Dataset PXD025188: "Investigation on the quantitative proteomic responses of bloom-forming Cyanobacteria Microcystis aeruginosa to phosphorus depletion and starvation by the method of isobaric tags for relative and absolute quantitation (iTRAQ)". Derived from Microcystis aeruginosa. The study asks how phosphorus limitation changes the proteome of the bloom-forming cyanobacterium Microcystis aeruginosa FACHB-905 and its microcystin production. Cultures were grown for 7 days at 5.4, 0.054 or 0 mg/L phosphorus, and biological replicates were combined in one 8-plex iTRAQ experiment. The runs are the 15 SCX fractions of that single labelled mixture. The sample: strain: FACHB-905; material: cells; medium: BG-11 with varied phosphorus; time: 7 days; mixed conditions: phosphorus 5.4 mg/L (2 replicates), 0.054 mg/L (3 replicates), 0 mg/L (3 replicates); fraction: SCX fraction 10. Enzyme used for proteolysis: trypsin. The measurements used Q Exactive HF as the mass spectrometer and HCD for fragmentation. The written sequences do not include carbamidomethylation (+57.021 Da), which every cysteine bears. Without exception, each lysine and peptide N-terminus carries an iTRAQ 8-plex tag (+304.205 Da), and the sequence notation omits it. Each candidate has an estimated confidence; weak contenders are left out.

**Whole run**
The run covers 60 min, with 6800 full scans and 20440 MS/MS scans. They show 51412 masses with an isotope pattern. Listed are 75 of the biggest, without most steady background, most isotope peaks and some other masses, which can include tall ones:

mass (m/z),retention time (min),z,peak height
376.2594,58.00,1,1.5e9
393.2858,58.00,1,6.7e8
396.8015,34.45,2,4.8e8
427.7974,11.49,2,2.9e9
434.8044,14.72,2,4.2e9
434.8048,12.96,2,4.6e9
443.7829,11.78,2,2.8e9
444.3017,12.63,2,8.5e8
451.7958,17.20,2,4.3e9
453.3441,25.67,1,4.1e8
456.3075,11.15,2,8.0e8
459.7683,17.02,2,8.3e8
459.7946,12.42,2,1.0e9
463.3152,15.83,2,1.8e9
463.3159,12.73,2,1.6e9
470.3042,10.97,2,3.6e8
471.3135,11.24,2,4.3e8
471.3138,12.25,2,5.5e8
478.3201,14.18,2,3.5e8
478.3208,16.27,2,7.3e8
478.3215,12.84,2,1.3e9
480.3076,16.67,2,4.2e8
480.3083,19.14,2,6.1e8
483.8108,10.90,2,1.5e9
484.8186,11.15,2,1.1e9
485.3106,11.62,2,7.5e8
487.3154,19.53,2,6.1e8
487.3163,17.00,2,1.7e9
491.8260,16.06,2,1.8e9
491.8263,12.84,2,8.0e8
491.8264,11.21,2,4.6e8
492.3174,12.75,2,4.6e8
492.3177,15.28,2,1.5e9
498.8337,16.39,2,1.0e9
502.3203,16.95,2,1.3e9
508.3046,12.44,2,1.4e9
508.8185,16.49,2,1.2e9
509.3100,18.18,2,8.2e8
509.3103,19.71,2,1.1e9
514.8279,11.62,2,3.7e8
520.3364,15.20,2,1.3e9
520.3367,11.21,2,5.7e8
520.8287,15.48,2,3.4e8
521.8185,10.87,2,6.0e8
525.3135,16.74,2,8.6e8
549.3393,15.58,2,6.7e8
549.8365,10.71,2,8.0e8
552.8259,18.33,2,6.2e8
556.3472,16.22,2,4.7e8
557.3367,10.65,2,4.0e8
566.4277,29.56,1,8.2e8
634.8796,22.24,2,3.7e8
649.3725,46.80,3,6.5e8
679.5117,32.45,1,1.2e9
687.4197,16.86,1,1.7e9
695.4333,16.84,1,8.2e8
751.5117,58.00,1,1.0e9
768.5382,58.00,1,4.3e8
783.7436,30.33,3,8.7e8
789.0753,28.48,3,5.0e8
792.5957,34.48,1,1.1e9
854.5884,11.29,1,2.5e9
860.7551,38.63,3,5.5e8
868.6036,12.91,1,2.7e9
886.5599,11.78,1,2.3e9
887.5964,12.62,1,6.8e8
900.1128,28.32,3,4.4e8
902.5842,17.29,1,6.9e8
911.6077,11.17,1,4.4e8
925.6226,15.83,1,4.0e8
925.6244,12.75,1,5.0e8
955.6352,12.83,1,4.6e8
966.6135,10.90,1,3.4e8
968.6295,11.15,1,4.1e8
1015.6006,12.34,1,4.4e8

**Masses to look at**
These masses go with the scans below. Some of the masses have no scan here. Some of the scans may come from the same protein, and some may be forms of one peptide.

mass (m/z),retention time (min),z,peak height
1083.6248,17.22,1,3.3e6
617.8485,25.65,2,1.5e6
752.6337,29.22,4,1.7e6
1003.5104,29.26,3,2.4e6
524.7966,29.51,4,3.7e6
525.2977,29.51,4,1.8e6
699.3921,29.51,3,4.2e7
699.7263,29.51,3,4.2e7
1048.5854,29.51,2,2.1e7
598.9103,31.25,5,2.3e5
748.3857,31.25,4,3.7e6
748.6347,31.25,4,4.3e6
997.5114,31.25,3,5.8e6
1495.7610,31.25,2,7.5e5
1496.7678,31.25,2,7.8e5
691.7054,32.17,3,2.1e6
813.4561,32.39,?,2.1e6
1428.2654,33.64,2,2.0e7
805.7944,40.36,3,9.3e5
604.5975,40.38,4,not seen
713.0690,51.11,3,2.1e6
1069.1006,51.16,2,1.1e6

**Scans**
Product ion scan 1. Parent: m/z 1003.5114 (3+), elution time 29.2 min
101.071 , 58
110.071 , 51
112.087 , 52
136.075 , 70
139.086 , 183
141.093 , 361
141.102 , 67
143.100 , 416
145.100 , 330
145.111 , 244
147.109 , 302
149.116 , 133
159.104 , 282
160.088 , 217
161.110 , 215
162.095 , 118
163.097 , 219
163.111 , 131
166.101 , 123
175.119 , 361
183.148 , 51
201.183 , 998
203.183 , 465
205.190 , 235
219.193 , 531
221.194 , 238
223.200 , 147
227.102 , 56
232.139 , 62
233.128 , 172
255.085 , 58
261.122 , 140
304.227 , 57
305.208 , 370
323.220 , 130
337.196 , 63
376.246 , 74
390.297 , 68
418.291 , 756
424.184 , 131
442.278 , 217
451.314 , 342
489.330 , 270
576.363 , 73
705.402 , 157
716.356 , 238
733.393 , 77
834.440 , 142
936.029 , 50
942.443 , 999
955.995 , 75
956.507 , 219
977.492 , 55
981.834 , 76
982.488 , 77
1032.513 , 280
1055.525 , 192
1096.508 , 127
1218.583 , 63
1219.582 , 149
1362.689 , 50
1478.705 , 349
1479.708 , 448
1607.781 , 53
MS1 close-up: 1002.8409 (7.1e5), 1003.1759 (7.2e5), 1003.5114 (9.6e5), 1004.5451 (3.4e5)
Matches: {"LASEEM(ox)DKPYYIPENCPIGR isolated at M+2": 0.99}
Protein: Fructose-1,6-bisphosphatase class 1 (fbp, B0JH56)
Identified fragments: imm. R-NH3 112.087, imm. Y 136.075, y1 175.119, y2 232.139, a1 390.297, b1 418.291, int(PYY) 424.184, y4 442.278, b2 489.330, b3 576.363, b4 705.402, y6 716.356, b5 834.440, y8 942.443, y13(2+) 955.995, b7-CH4SO 1032.513, y9 1055.525, b7 1096.508, y10 1218.583, y10 M+1 1219.582, y12 1478.705, y12 M+1 1479.708

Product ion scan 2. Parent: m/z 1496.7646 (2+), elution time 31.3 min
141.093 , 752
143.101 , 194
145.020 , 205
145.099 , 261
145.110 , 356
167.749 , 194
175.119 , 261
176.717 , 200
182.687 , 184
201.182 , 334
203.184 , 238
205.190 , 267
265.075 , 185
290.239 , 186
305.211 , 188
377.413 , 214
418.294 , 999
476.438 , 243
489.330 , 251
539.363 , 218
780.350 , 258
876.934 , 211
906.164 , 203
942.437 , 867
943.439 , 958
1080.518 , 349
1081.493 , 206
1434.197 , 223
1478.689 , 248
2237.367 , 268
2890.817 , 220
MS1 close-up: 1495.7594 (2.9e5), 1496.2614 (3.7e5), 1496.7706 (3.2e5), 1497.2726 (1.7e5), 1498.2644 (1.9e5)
Matches: {"LASEEMDKPYYIPENCPIGR isolated at M+2": 0.90}
Protein: Fructose-1,6-bisphosphatase class 1 (fbp, B0JH56)
Identified fragments: y1 175.119, tag ion 305.211, b1 418.294, b2 489.330, y8 942.437, y8 M+1 943.439, b7 1080.518, y12 1478.689

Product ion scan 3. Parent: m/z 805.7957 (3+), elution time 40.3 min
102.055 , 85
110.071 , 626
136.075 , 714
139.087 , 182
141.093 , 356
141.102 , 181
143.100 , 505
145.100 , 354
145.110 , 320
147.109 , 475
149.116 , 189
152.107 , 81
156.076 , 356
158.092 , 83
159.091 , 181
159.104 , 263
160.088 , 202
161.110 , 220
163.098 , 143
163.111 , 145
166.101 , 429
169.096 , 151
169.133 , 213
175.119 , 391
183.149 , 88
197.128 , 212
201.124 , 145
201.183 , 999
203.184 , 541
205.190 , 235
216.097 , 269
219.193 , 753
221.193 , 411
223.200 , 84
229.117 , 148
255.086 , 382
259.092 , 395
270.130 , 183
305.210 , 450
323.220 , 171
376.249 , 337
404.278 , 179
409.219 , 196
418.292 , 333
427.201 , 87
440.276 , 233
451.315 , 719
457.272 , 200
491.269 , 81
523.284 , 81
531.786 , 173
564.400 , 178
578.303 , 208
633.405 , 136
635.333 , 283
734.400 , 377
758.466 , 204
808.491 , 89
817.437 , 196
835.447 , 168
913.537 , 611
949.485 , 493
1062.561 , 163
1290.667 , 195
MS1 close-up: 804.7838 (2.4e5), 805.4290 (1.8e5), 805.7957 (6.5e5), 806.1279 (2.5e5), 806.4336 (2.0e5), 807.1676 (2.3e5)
Matches: {"ASDGVTNLLDIVPDKLH": 0.99}
Protein: Fructose-1,6-bisphosphatase class 1 (fbp, B0JH56)
Identified fragments: imm. H 110.071, y1 156.076, tag ion 305.210, b1 376.249, y5(2+) 457.272, b3 578.303, b4 635.333, b5 734.400, int(PDKL) 758.466, b6-H2O 817.437, b6 835.447, y5 913.537, b7 949.485, b8 1062.561, b10 1290.667

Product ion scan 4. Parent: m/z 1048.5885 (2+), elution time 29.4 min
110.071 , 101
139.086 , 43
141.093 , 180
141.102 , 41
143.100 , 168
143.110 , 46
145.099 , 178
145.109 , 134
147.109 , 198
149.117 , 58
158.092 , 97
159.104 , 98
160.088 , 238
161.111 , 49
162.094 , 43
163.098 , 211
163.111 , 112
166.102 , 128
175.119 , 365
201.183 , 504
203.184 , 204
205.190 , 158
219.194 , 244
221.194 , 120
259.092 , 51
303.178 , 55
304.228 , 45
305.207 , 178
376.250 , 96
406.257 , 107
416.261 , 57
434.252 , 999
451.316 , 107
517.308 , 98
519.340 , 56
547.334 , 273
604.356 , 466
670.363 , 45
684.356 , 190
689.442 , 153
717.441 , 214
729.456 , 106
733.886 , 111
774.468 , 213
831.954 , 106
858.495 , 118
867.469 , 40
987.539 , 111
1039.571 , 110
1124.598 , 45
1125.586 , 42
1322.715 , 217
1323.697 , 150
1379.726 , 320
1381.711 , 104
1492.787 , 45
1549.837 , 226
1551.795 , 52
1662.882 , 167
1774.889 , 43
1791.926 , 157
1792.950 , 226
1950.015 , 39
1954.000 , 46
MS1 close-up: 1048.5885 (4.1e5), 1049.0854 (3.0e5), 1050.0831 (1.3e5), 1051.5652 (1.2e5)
Matches: {"ELGLGPTHEEVITAVAR": 0.99}
Protein: Proline--tRNA ligase (proS, B0JTD7)
Identified fragments: imm. H 110.071, y1-NH3 158.092, y1 175.119, int(EE) 259.092, a1 406.257, y4 416.261, b1 434.252, y5 517.308, a2 519.340, b2 547.334, b3 604.356, b10(2+) 684.356, a4 689.442, b4 717.441, y7 729.456, b11(2+) 733.886, b5 774.468, y16(2+) 831.954, y8 858.495, b14-H2O(2+) 867.469, y9 987.539, precursor-H2O(2+) 1039.571, y10 1124.598, y12 1322.715, y13 1379.726, y14 1492.787, y15 1549.837, b13-H2O 1662.882

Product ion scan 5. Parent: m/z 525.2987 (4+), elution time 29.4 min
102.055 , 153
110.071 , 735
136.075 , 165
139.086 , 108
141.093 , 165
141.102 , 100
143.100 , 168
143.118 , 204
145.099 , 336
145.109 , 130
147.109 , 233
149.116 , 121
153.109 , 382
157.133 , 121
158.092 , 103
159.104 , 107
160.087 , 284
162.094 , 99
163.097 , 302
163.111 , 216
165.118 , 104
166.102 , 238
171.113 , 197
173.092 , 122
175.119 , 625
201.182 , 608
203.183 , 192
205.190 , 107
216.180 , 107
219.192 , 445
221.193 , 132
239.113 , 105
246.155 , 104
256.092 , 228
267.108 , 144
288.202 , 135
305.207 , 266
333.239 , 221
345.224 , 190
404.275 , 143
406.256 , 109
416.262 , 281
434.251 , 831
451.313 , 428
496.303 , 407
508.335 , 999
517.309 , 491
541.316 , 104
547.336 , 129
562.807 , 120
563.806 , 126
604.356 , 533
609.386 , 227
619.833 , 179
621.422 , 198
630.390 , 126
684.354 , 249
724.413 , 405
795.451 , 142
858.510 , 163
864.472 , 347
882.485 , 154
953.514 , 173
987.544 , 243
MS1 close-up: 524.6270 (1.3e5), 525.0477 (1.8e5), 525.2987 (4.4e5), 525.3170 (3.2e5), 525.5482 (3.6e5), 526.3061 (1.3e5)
Matches: {"ELGLGPTHEEVITAVAR isolated at M+2": 0.99}
Protein: Proline--tRNA ligase (proS, B0JTD7)
Identified fragments: imm. E 102.055, imm. H 110.071, y1-NH3 158.092, y1 175.119, y2 246.155, y3 345.224, a1 406.256, y4 416.262, b1 434.251, y5 517.309, b2 547.336, y10(2+) 562.807, b3 604.356, b9(2+) 619.833, y6 630.390, b10(2+) 684.354, y8 858.510, y9 987.544

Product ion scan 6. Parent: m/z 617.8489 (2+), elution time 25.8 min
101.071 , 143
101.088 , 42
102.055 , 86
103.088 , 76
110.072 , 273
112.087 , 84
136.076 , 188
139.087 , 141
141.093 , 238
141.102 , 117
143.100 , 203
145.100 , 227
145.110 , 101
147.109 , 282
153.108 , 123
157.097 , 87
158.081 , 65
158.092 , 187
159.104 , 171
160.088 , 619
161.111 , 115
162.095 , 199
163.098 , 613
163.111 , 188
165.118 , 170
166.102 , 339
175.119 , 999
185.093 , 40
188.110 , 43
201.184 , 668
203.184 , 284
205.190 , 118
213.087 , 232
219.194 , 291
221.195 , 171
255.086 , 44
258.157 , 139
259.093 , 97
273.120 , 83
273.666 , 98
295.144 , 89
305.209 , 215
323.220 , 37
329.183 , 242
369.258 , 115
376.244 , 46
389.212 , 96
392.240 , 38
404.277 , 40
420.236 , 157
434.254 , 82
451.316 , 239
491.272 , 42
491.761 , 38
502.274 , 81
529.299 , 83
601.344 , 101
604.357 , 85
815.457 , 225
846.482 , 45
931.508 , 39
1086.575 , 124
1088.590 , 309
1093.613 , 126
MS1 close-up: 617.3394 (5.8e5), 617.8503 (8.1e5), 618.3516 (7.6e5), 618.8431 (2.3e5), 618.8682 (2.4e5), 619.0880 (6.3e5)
Matches: {"DAILEVDR": 0.40}
Protein: Glucose 6-phosphate dehydrogenase assembly protein (opcA, B0JT84), if the peptide is right
Identified fragments: imm. E 102.055, imm. R-NH3 112.087, y1-NH3 158.092, y1 175.119, y2-NH3 273.120, tag ion 305.209, y3 389.212, a1 392.240, b1 420.236, b2 491.272, b3 604.357, y7 815.457, b5 846.482

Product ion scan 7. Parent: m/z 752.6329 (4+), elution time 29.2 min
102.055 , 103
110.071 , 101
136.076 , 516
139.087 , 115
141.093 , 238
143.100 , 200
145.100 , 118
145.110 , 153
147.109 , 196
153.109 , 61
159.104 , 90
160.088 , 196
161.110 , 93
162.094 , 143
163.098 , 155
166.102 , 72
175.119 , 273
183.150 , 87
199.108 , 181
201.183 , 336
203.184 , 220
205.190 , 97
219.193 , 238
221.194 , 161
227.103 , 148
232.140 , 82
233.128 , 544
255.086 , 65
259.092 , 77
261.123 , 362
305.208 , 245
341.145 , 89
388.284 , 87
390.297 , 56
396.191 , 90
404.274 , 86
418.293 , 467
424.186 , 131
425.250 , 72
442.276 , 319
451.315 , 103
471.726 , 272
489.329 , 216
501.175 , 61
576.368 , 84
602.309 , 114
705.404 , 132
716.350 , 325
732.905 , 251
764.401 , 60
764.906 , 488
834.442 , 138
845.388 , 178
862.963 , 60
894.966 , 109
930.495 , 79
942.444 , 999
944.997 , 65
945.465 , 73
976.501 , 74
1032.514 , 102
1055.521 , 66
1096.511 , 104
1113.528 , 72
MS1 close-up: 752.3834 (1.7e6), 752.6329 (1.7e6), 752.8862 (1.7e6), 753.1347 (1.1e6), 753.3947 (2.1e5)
Matches: {"LASEEM(ox)DKPYYIPENCPIGR isolated at M+1": 0.99}
Protein: Fructose-1,6-bisphosphatase class 1 (fbp, B0JH56)
Identified fragments: imm. E 102.055, imm. Y 136.076, y1 175.119, int(PE-CO) 199.108, int(PE) 227.103, y2 232.140, int(PY-CO) 233.128, int(EE) 259.092, int(PY) 261.123, int(PEN) 341.145, a1 390.297, b1 418.293, int(PYY) 424.186, y4-NH3 425.250, y4 442.276, y8(2+) 471.726, b2 489.329, int(PENC) 501.175, b3 576.368, y5 602.309, b4 705.404, y6 716.350, b8(2+) 764.906, b5 834.442, y7 845.388, b10(2+) 894.966, y8 942.444, b11(2+) 976.501, b7-CH4SO 1032.514, y9 1055.521, b7 1096.511

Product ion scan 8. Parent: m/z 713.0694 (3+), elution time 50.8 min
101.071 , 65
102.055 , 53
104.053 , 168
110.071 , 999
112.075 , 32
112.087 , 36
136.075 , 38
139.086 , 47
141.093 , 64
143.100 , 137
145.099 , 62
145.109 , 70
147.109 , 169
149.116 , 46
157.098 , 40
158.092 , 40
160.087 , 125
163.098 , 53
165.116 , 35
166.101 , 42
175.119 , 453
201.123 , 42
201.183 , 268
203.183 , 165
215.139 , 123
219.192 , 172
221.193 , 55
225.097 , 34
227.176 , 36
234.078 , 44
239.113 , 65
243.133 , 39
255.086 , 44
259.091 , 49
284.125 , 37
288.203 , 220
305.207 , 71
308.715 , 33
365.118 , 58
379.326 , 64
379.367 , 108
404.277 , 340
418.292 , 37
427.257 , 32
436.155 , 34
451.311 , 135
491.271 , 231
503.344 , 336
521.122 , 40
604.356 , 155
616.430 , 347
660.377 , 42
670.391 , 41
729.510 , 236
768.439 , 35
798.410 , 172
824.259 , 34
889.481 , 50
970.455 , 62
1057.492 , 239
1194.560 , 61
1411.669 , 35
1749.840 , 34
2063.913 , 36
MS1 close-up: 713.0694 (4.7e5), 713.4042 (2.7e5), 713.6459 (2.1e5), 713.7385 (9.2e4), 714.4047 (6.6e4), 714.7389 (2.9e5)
Matches: {"VVLLLTHSGDFFTIDR": 0.99}
Protein: MvdD-like pre-ATP grasp domain-containing protein (MAE_24100, B0JH80)
Identified fragments: imm. H 110.071, imm. R-NH3 112.087, y1-NH3 158.092, y1 175.119, int(LT) 215.139, int(HS) 225.097, int(TH) 239.113, b1 404.277, b2 503.344, b3 616.430, b10(2+) 670.391, b4 729.510, y6 798.410, y8 970.455, y9 1057.492, y10 1194.560

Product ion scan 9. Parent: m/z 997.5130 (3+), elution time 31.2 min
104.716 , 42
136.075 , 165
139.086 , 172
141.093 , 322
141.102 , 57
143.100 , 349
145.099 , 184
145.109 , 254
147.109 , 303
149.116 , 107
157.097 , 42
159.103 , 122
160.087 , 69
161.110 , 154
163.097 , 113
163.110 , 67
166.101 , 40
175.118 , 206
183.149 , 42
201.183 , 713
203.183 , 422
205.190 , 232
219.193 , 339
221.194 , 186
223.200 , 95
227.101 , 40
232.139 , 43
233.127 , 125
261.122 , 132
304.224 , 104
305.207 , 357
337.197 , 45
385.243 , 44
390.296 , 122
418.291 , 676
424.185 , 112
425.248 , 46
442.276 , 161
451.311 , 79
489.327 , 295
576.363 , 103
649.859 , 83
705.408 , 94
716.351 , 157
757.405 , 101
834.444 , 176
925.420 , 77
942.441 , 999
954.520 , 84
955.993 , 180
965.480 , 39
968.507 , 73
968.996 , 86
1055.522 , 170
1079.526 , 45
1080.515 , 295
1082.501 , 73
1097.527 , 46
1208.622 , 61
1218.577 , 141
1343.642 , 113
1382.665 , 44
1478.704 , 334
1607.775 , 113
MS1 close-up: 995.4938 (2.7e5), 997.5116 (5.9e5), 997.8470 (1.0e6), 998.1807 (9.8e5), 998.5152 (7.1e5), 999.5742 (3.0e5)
Matches: {"LASEEMDKPYYIPENCPIGR": 0.99}
Protein: Fructose-1,6-bisphosphatase class 1 (fbp, B0JH56)
Identified fragments: imm. Y 136.075, y1 175.118, int(PE) 227.101, y2 232.139, int(PY-CO) 233.127, int(PY) 261.122, a1 390.296, b1 418.291, int(PYY) 424.185, y4-NH3 425.248, y4 442.276, b2 489.327, b3 576.363, b4 705.408, y6 716.351, b5 834.444, y8-NH3 925.420, y8 942.441, y13(2+) 955.993, b6 965.480, b11(2+) 968.507, y9 1055.522, b7 1080.515, y10 1218.577, y12 1478.704

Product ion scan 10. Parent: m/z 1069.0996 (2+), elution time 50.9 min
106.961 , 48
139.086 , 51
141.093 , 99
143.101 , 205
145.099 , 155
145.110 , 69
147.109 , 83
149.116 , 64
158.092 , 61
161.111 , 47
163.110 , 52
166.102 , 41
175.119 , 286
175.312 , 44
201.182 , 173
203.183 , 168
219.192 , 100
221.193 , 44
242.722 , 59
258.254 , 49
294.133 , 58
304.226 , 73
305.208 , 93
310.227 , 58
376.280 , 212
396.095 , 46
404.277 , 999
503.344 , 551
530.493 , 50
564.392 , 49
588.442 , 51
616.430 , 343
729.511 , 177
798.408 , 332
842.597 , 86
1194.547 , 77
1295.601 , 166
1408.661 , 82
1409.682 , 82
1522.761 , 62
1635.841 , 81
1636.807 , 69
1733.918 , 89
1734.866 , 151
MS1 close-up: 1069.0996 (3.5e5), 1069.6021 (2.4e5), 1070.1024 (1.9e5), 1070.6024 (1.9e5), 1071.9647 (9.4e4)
Same neutral mass as scan 8, at another charge and at about the same time. The peaks in common include that scan's b1, b2, b3, b4, y1, y6 and y10.
Matches: {"VVLLLTHSGDFFTIDR": 0.99}
Protein: MvdD-like pre-ATP grasp domain-containing protein (MAE_24100, B0JH80)
Identified fragments: y1-NH3 158.092, y1 175.119, a1 376.280, b1 404.277, b2 503.344, a3 588.442, b3 616.430, b4 729.511, y6 798.408, b5 842.597, y10 1194.547, y11 1295.601, y12 1408.661, y15 1733.918

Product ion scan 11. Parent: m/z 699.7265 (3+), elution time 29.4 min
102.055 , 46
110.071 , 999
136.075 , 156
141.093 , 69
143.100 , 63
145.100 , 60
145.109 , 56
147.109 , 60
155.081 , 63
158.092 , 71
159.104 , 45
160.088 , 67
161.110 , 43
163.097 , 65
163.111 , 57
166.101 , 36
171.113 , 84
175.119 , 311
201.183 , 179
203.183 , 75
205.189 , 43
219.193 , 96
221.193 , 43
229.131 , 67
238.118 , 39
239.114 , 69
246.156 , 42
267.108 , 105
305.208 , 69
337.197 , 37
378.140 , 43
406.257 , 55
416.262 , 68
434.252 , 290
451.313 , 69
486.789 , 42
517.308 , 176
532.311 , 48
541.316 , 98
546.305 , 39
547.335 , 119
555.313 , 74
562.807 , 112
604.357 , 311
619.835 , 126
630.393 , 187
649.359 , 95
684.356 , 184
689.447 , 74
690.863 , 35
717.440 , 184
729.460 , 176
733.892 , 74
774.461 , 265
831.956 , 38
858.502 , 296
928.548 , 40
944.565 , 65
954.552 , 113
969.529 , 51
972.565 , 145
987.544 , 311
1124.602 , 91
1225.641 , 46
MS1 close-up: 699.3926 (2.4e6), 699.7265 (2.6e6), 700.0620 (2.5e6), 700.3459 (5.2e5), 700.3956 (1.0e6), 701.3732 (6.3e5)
Matches: {"ELGLGPTHEEVITAVAR isolated at M+1": 0.99}
Protein: Proline--tRNA ligase (proS, B0JTD7)
Identified fragments: imm. E 102.055, imm. H 110.071, int(GP) 155.081, y1-NH3 158.092, int(LG) 171.113, y1 175.119, y2-NH3 229.131, int(TH) 239.114, y2 246.156, int(HE) 267.108, a1 406.257, y4 416.262, b1 434.252, y5 517.308, b8-H2O(2+) 546.305, b2 547.335, b8(2+) 555.313, y10(2+) 562.807, b3 604.357, b9(2+) 619.835, y6 630.393, b10(2+) 684.356, a4 689.447, b4 717.440, y7 729.460, b11(2+) 733.892, b5 774.461, y16(2+) 831.956, y8 858.502, a7 944.565, b7-H2O 954.552, y9-H2O 969.529, b7 972.565, y9 987.544, y10 1124.602, y11 1225.641

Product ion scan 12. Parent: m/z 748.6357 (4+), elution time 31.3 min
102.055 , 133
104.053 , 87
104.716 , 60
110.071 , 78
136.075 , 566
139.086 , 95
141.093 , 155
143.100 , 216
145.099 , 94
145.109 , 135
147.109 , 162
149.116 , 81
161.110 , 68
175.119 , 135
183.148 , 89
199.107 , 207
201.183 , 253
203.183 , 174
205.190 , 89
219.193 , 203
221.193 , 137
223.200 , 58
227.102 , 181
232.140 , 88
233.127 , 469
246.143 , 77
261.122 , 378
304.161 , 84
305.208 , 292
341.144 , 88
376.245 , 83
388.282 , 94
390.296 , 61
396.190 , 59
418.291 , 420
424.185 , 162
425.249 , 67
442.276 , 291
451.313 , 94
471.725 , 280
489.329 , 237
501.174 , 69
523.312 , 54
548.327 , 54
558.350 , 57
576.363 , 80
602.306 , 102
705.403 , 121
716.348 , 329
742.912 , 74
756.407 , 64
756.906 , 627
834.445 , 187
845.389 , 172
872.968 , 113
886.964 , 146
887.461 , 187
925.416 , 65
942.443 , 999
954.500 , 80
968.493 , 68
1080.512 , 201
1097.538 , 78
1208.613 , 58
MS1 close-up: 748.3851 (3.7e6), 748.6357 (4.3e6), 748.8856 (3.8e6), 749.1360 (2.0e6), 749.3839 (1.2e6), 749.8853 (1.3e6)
Matches: {"LASEEMDKPYYIPENCPIGR isolated at M+1": 0.99}
Protein: Fructose-1,6-bisphosphatase class 1 (fbp, B0JH56)
Identified fragments: imm. E 102.055, imm. M 104.053, imm. Y 136.075, y1 175.119, int(PE-CO) 199.107, int(PE) 227.102, y2 232.140, int(PY-CO) 233.127, int(PY) 261.122, int(PEN) 341.144, a1 390.296, b1 418.291, int(PYY) 424.185, y4-NH3 425.249, y4 442.276, y8(2+) 471.725, b2 489.329, int(PENC) 501.174, b3-H2O 558.350, b3 576.363, y5 602.306, b4 705.403, y6 716.348, b8(2+) 756.906, b5 834.445, y7 845.389, b10(2+) 886.964, b10(2+) M+1 887.461, y8-NH3 925.416, y8 942.443, b11(2+) 968.493, b7 1080.512

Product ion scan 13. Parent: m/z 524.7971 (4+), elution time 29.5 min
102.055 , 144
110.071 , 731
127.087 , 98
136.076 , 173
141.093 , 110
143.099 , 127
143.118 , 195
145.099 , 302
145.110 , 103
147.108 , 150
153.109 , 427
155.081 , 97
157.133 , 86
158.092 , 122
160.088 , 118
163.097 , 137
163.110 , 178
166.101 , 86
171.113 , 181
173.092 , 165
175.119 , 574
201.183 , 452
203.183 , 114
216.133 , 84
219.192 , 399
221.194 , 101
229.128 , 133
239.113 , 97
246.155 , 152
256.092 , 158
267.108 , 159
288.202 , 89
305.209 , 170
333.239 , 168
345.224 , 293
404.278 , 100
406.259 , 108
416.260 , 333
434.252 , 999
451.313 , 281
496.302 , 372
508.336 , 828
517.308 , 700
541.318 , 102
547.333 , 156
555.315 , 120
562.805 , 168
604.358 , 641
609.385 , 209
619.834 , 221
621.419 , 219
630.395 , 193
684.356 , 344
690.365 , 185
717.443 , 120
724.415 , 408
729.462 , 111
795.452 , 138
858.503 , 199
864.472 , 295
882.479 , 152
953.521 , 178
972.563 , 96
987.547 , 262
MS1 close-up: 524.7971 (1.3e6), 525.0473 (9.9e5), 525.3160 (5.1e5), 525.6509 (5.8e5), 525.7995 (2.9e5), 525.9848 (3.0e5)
Same neutral mass as scan 4, at another charge and at about the same time. Recurring here: scan 4's b4, b10(2+), y1, y4, y5, y7, y8 and y9.
Matches: {"ELGLGPTHEEVITAVAR": 0.99}
Protein: Proline--tRNA ligase (proS, B0JTD7)
Identified fragments: imm. E 102.055, imm. H 110.071, int(GP-CO) 127.087, int(LG-CO) 143.118, int(GP) 155.081, y1-NH3 158.092, int(LG) 171.113, int(TA) 173.092, y1 175.119, y2-NH3 229.128, int(TH) 239.113, y2 246.155, int(HE) 267.108, tag ion 305.209, y3 345.224, a1 406.259, y4 416.260, b1 434.252, y5 517.308, b2 547.333, b8(2+) 555.315, y10(2+) 562.805, b3 604.358, b9(2+) 619.834, y6 630.395, b10(2+) 684.356, y13(2+) 690.365, b4 717.443, y7 729.462, y8 858.503, b7 972.563, y9 987.547

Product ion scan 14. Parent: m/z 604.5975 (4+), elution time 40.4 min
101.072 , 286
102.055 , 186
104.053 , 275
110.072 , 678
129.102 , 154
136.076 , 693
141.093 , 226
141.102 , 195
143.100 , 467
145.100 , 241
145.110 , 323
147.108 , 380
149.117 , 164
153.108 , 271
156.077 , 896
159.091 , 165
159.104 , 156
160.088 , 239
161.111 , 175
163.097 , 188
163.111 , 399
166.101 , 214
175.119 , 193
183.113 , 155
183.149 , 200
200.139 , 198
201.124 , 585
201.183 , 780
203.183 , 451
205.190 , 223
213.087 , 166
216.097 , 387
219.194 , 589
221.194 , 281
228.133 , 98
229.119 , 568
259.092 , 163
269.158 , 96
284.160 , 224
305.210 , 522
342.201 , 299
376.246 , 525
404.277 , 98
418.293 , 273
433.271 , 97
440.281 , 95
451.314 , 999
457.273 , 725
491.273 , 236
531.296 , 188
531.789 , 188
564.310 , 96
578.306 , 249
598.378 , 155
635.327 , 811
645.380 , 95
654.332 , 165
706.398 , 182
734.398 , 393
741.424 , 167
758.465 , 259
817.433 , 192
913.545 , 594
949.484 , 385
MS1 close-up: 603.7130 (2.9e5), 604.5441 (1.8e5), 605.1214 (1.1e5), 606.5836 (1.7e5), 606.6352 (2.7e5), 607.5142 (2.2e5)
Same neutral mass as scan 3, at another charge and at about the same time. Recurring here: scan 3's b1, b3, b4, b5, b7, y1, y5 and y5(2+).
Matches: {"ASDGVTNLLDIVPDKLH": 0.99}
Protein: Fructose-1,6-bisphosphatase class 1 (fbp, B0JH56)
Identified fragments: imm. H 110.072, y1 156.077, y2 269.158, tag ion 305.210, int(LLD) 342.201, b1 376.246, y5(2+) 457.273, b3 578.306, b4 635.327, int(PDK) 645.380, a5 706.398, b5 734.398, int(PDKL) 758.465, b6-H2O 817.433, y5 913.545, b7 949.484

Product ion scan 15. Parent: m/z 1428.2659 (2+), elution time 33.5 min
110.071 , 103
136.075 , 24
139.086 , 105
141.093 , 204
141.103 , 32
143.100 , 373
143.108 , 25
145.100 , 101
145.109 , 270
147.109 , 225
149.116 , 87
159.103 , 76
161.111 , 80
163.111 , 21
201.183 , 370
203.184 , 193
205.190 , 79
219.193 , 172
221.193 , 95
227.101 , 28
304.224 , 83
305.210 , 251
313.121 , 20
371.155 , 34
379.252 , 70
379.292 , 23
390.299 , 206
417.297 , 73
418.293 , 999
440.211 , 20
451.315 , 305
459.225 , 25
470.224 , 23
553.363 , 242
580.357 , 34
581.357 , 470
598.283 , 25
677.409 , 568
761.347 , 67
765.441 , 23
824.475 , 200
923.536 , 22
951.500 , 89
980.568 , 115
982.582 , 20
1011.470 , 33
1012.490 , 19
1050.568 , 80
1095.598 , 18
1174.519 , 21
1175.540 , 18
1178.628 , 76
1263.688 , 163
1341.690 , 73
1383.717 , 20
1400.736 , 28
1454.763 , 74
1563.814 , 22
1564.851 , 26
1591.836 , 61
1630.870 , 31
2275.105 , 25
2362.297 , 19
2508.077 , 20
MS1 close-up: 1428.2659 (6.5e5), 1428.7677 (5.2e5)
Matches: {"IYPSGEVQYLHPADGVFPEK isolated at M+1": 0.99}
Protein: Photosystem I reaction center subunit II (psaD, B0JH00)
Identified fragments: imm. H 110.071, imm. Y 136.075, int(PE) 227.101, tag ion 305.210, int(PSGE) 371.155, a1 390.299, b1 418.293, int(PADGV) 440.211, y1 451.315, int(PSGEV) 470.224, a2 553.363, y2 580.357, b2 581.357, int(PSGEVQ) 598.283, y3 677.409, b4 765.441, y4 824.475, y5 923.536, b6 951.500, y6 980.568, b7 1050.568, y7 1095.598, b8 1178.628, y9 1263.688, b9 1341.690, y10-NH3 1383.717, y10 1400.736, b10 1454.763, b11 1591.836

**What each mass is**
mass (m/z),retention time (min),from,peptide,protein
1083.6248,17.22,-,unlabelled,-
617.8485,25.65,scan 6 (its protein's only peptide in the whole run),DAILEVDR (only a guess),"opcA, if the peptide is right (rests on one peptide)"
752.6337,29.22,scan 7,LASEEM(ox)DKPYYIPENCPIGR isolated at M+1,fbp
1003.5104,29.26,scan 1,LASEEM(ox)DKPYYIPENCPIGR isolated at M+2,fbp
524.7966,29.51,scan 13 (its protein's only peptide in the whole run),ELGLGPTHEEVITAVAR,proS (rests on one peptide)
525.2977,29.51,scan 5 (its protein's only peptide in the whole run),ELGLGPTHEEVITAVAR isolated at M+2,proS (rests on one peptide)
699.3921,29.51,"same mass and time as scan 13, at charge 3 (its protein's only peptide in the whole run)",ELGLGPTHEEVITAVAR,proS (rests on one peptide)
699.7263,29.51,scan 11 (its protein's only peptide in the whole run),ELGLGPTHEEVITAVAR isolated at M+1,proS (rests on one peptide)
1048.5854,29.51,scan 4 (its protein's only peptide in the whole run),ELGLGPTHEEVITAVAR,proS (rests on one peptide)
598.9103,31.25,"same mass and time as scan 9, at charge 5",LASEEMDKPYYIPENCPIGR,fbp
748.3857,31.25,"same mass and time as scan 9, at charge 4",LASEEMDKPYYIPENCPIGR,fbp
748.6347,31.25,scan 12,LASEEMDKPYYIPENCPIGR isolated at M+1,fbp
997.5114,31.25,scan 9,LASEEMDKPYYIPENCPIGR,fbp
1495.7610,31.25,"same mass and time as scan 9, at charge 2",LASEEMDKPYYIPENCPIGR,fbp
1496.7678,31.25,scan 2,LASEEMDKPYYIPENCPIGR isolated at M+2,fbp
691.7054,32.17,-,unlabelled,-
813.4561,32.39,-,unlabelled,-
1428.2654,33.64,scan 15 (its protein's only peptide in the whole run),IYPSGEVQYLHPADGVFPEK isolated at M+1,psaD (rests on one peptide)
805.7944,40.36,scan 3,ASDGVTNLLDIVPDKLH,fbp
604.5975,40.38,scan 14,ASDGVTNLLDIVPDKLH,fbp
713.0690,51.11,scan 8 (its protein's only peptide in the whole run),VVLLLTHSGDFFTIDR,MvdD-like pre-ATP grasp domain-containing protein (B0JH80) (rests on one peptide)
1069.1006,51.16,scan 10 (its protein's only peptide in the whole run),VVLLLTHSGDFFTIDR,MvdD-like pre-ATP grasp domain-containing protein (B0JH80) (rests on one peptide)

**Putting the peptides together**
- Scans 1, 2, 3, 7, 9, 12 and 14: 2 peptides of Fructose-1,6-bisphosphatase class 1 (fbp, B0JH56). These scans cover residues 104-123 and 303-319 of its 348 residues.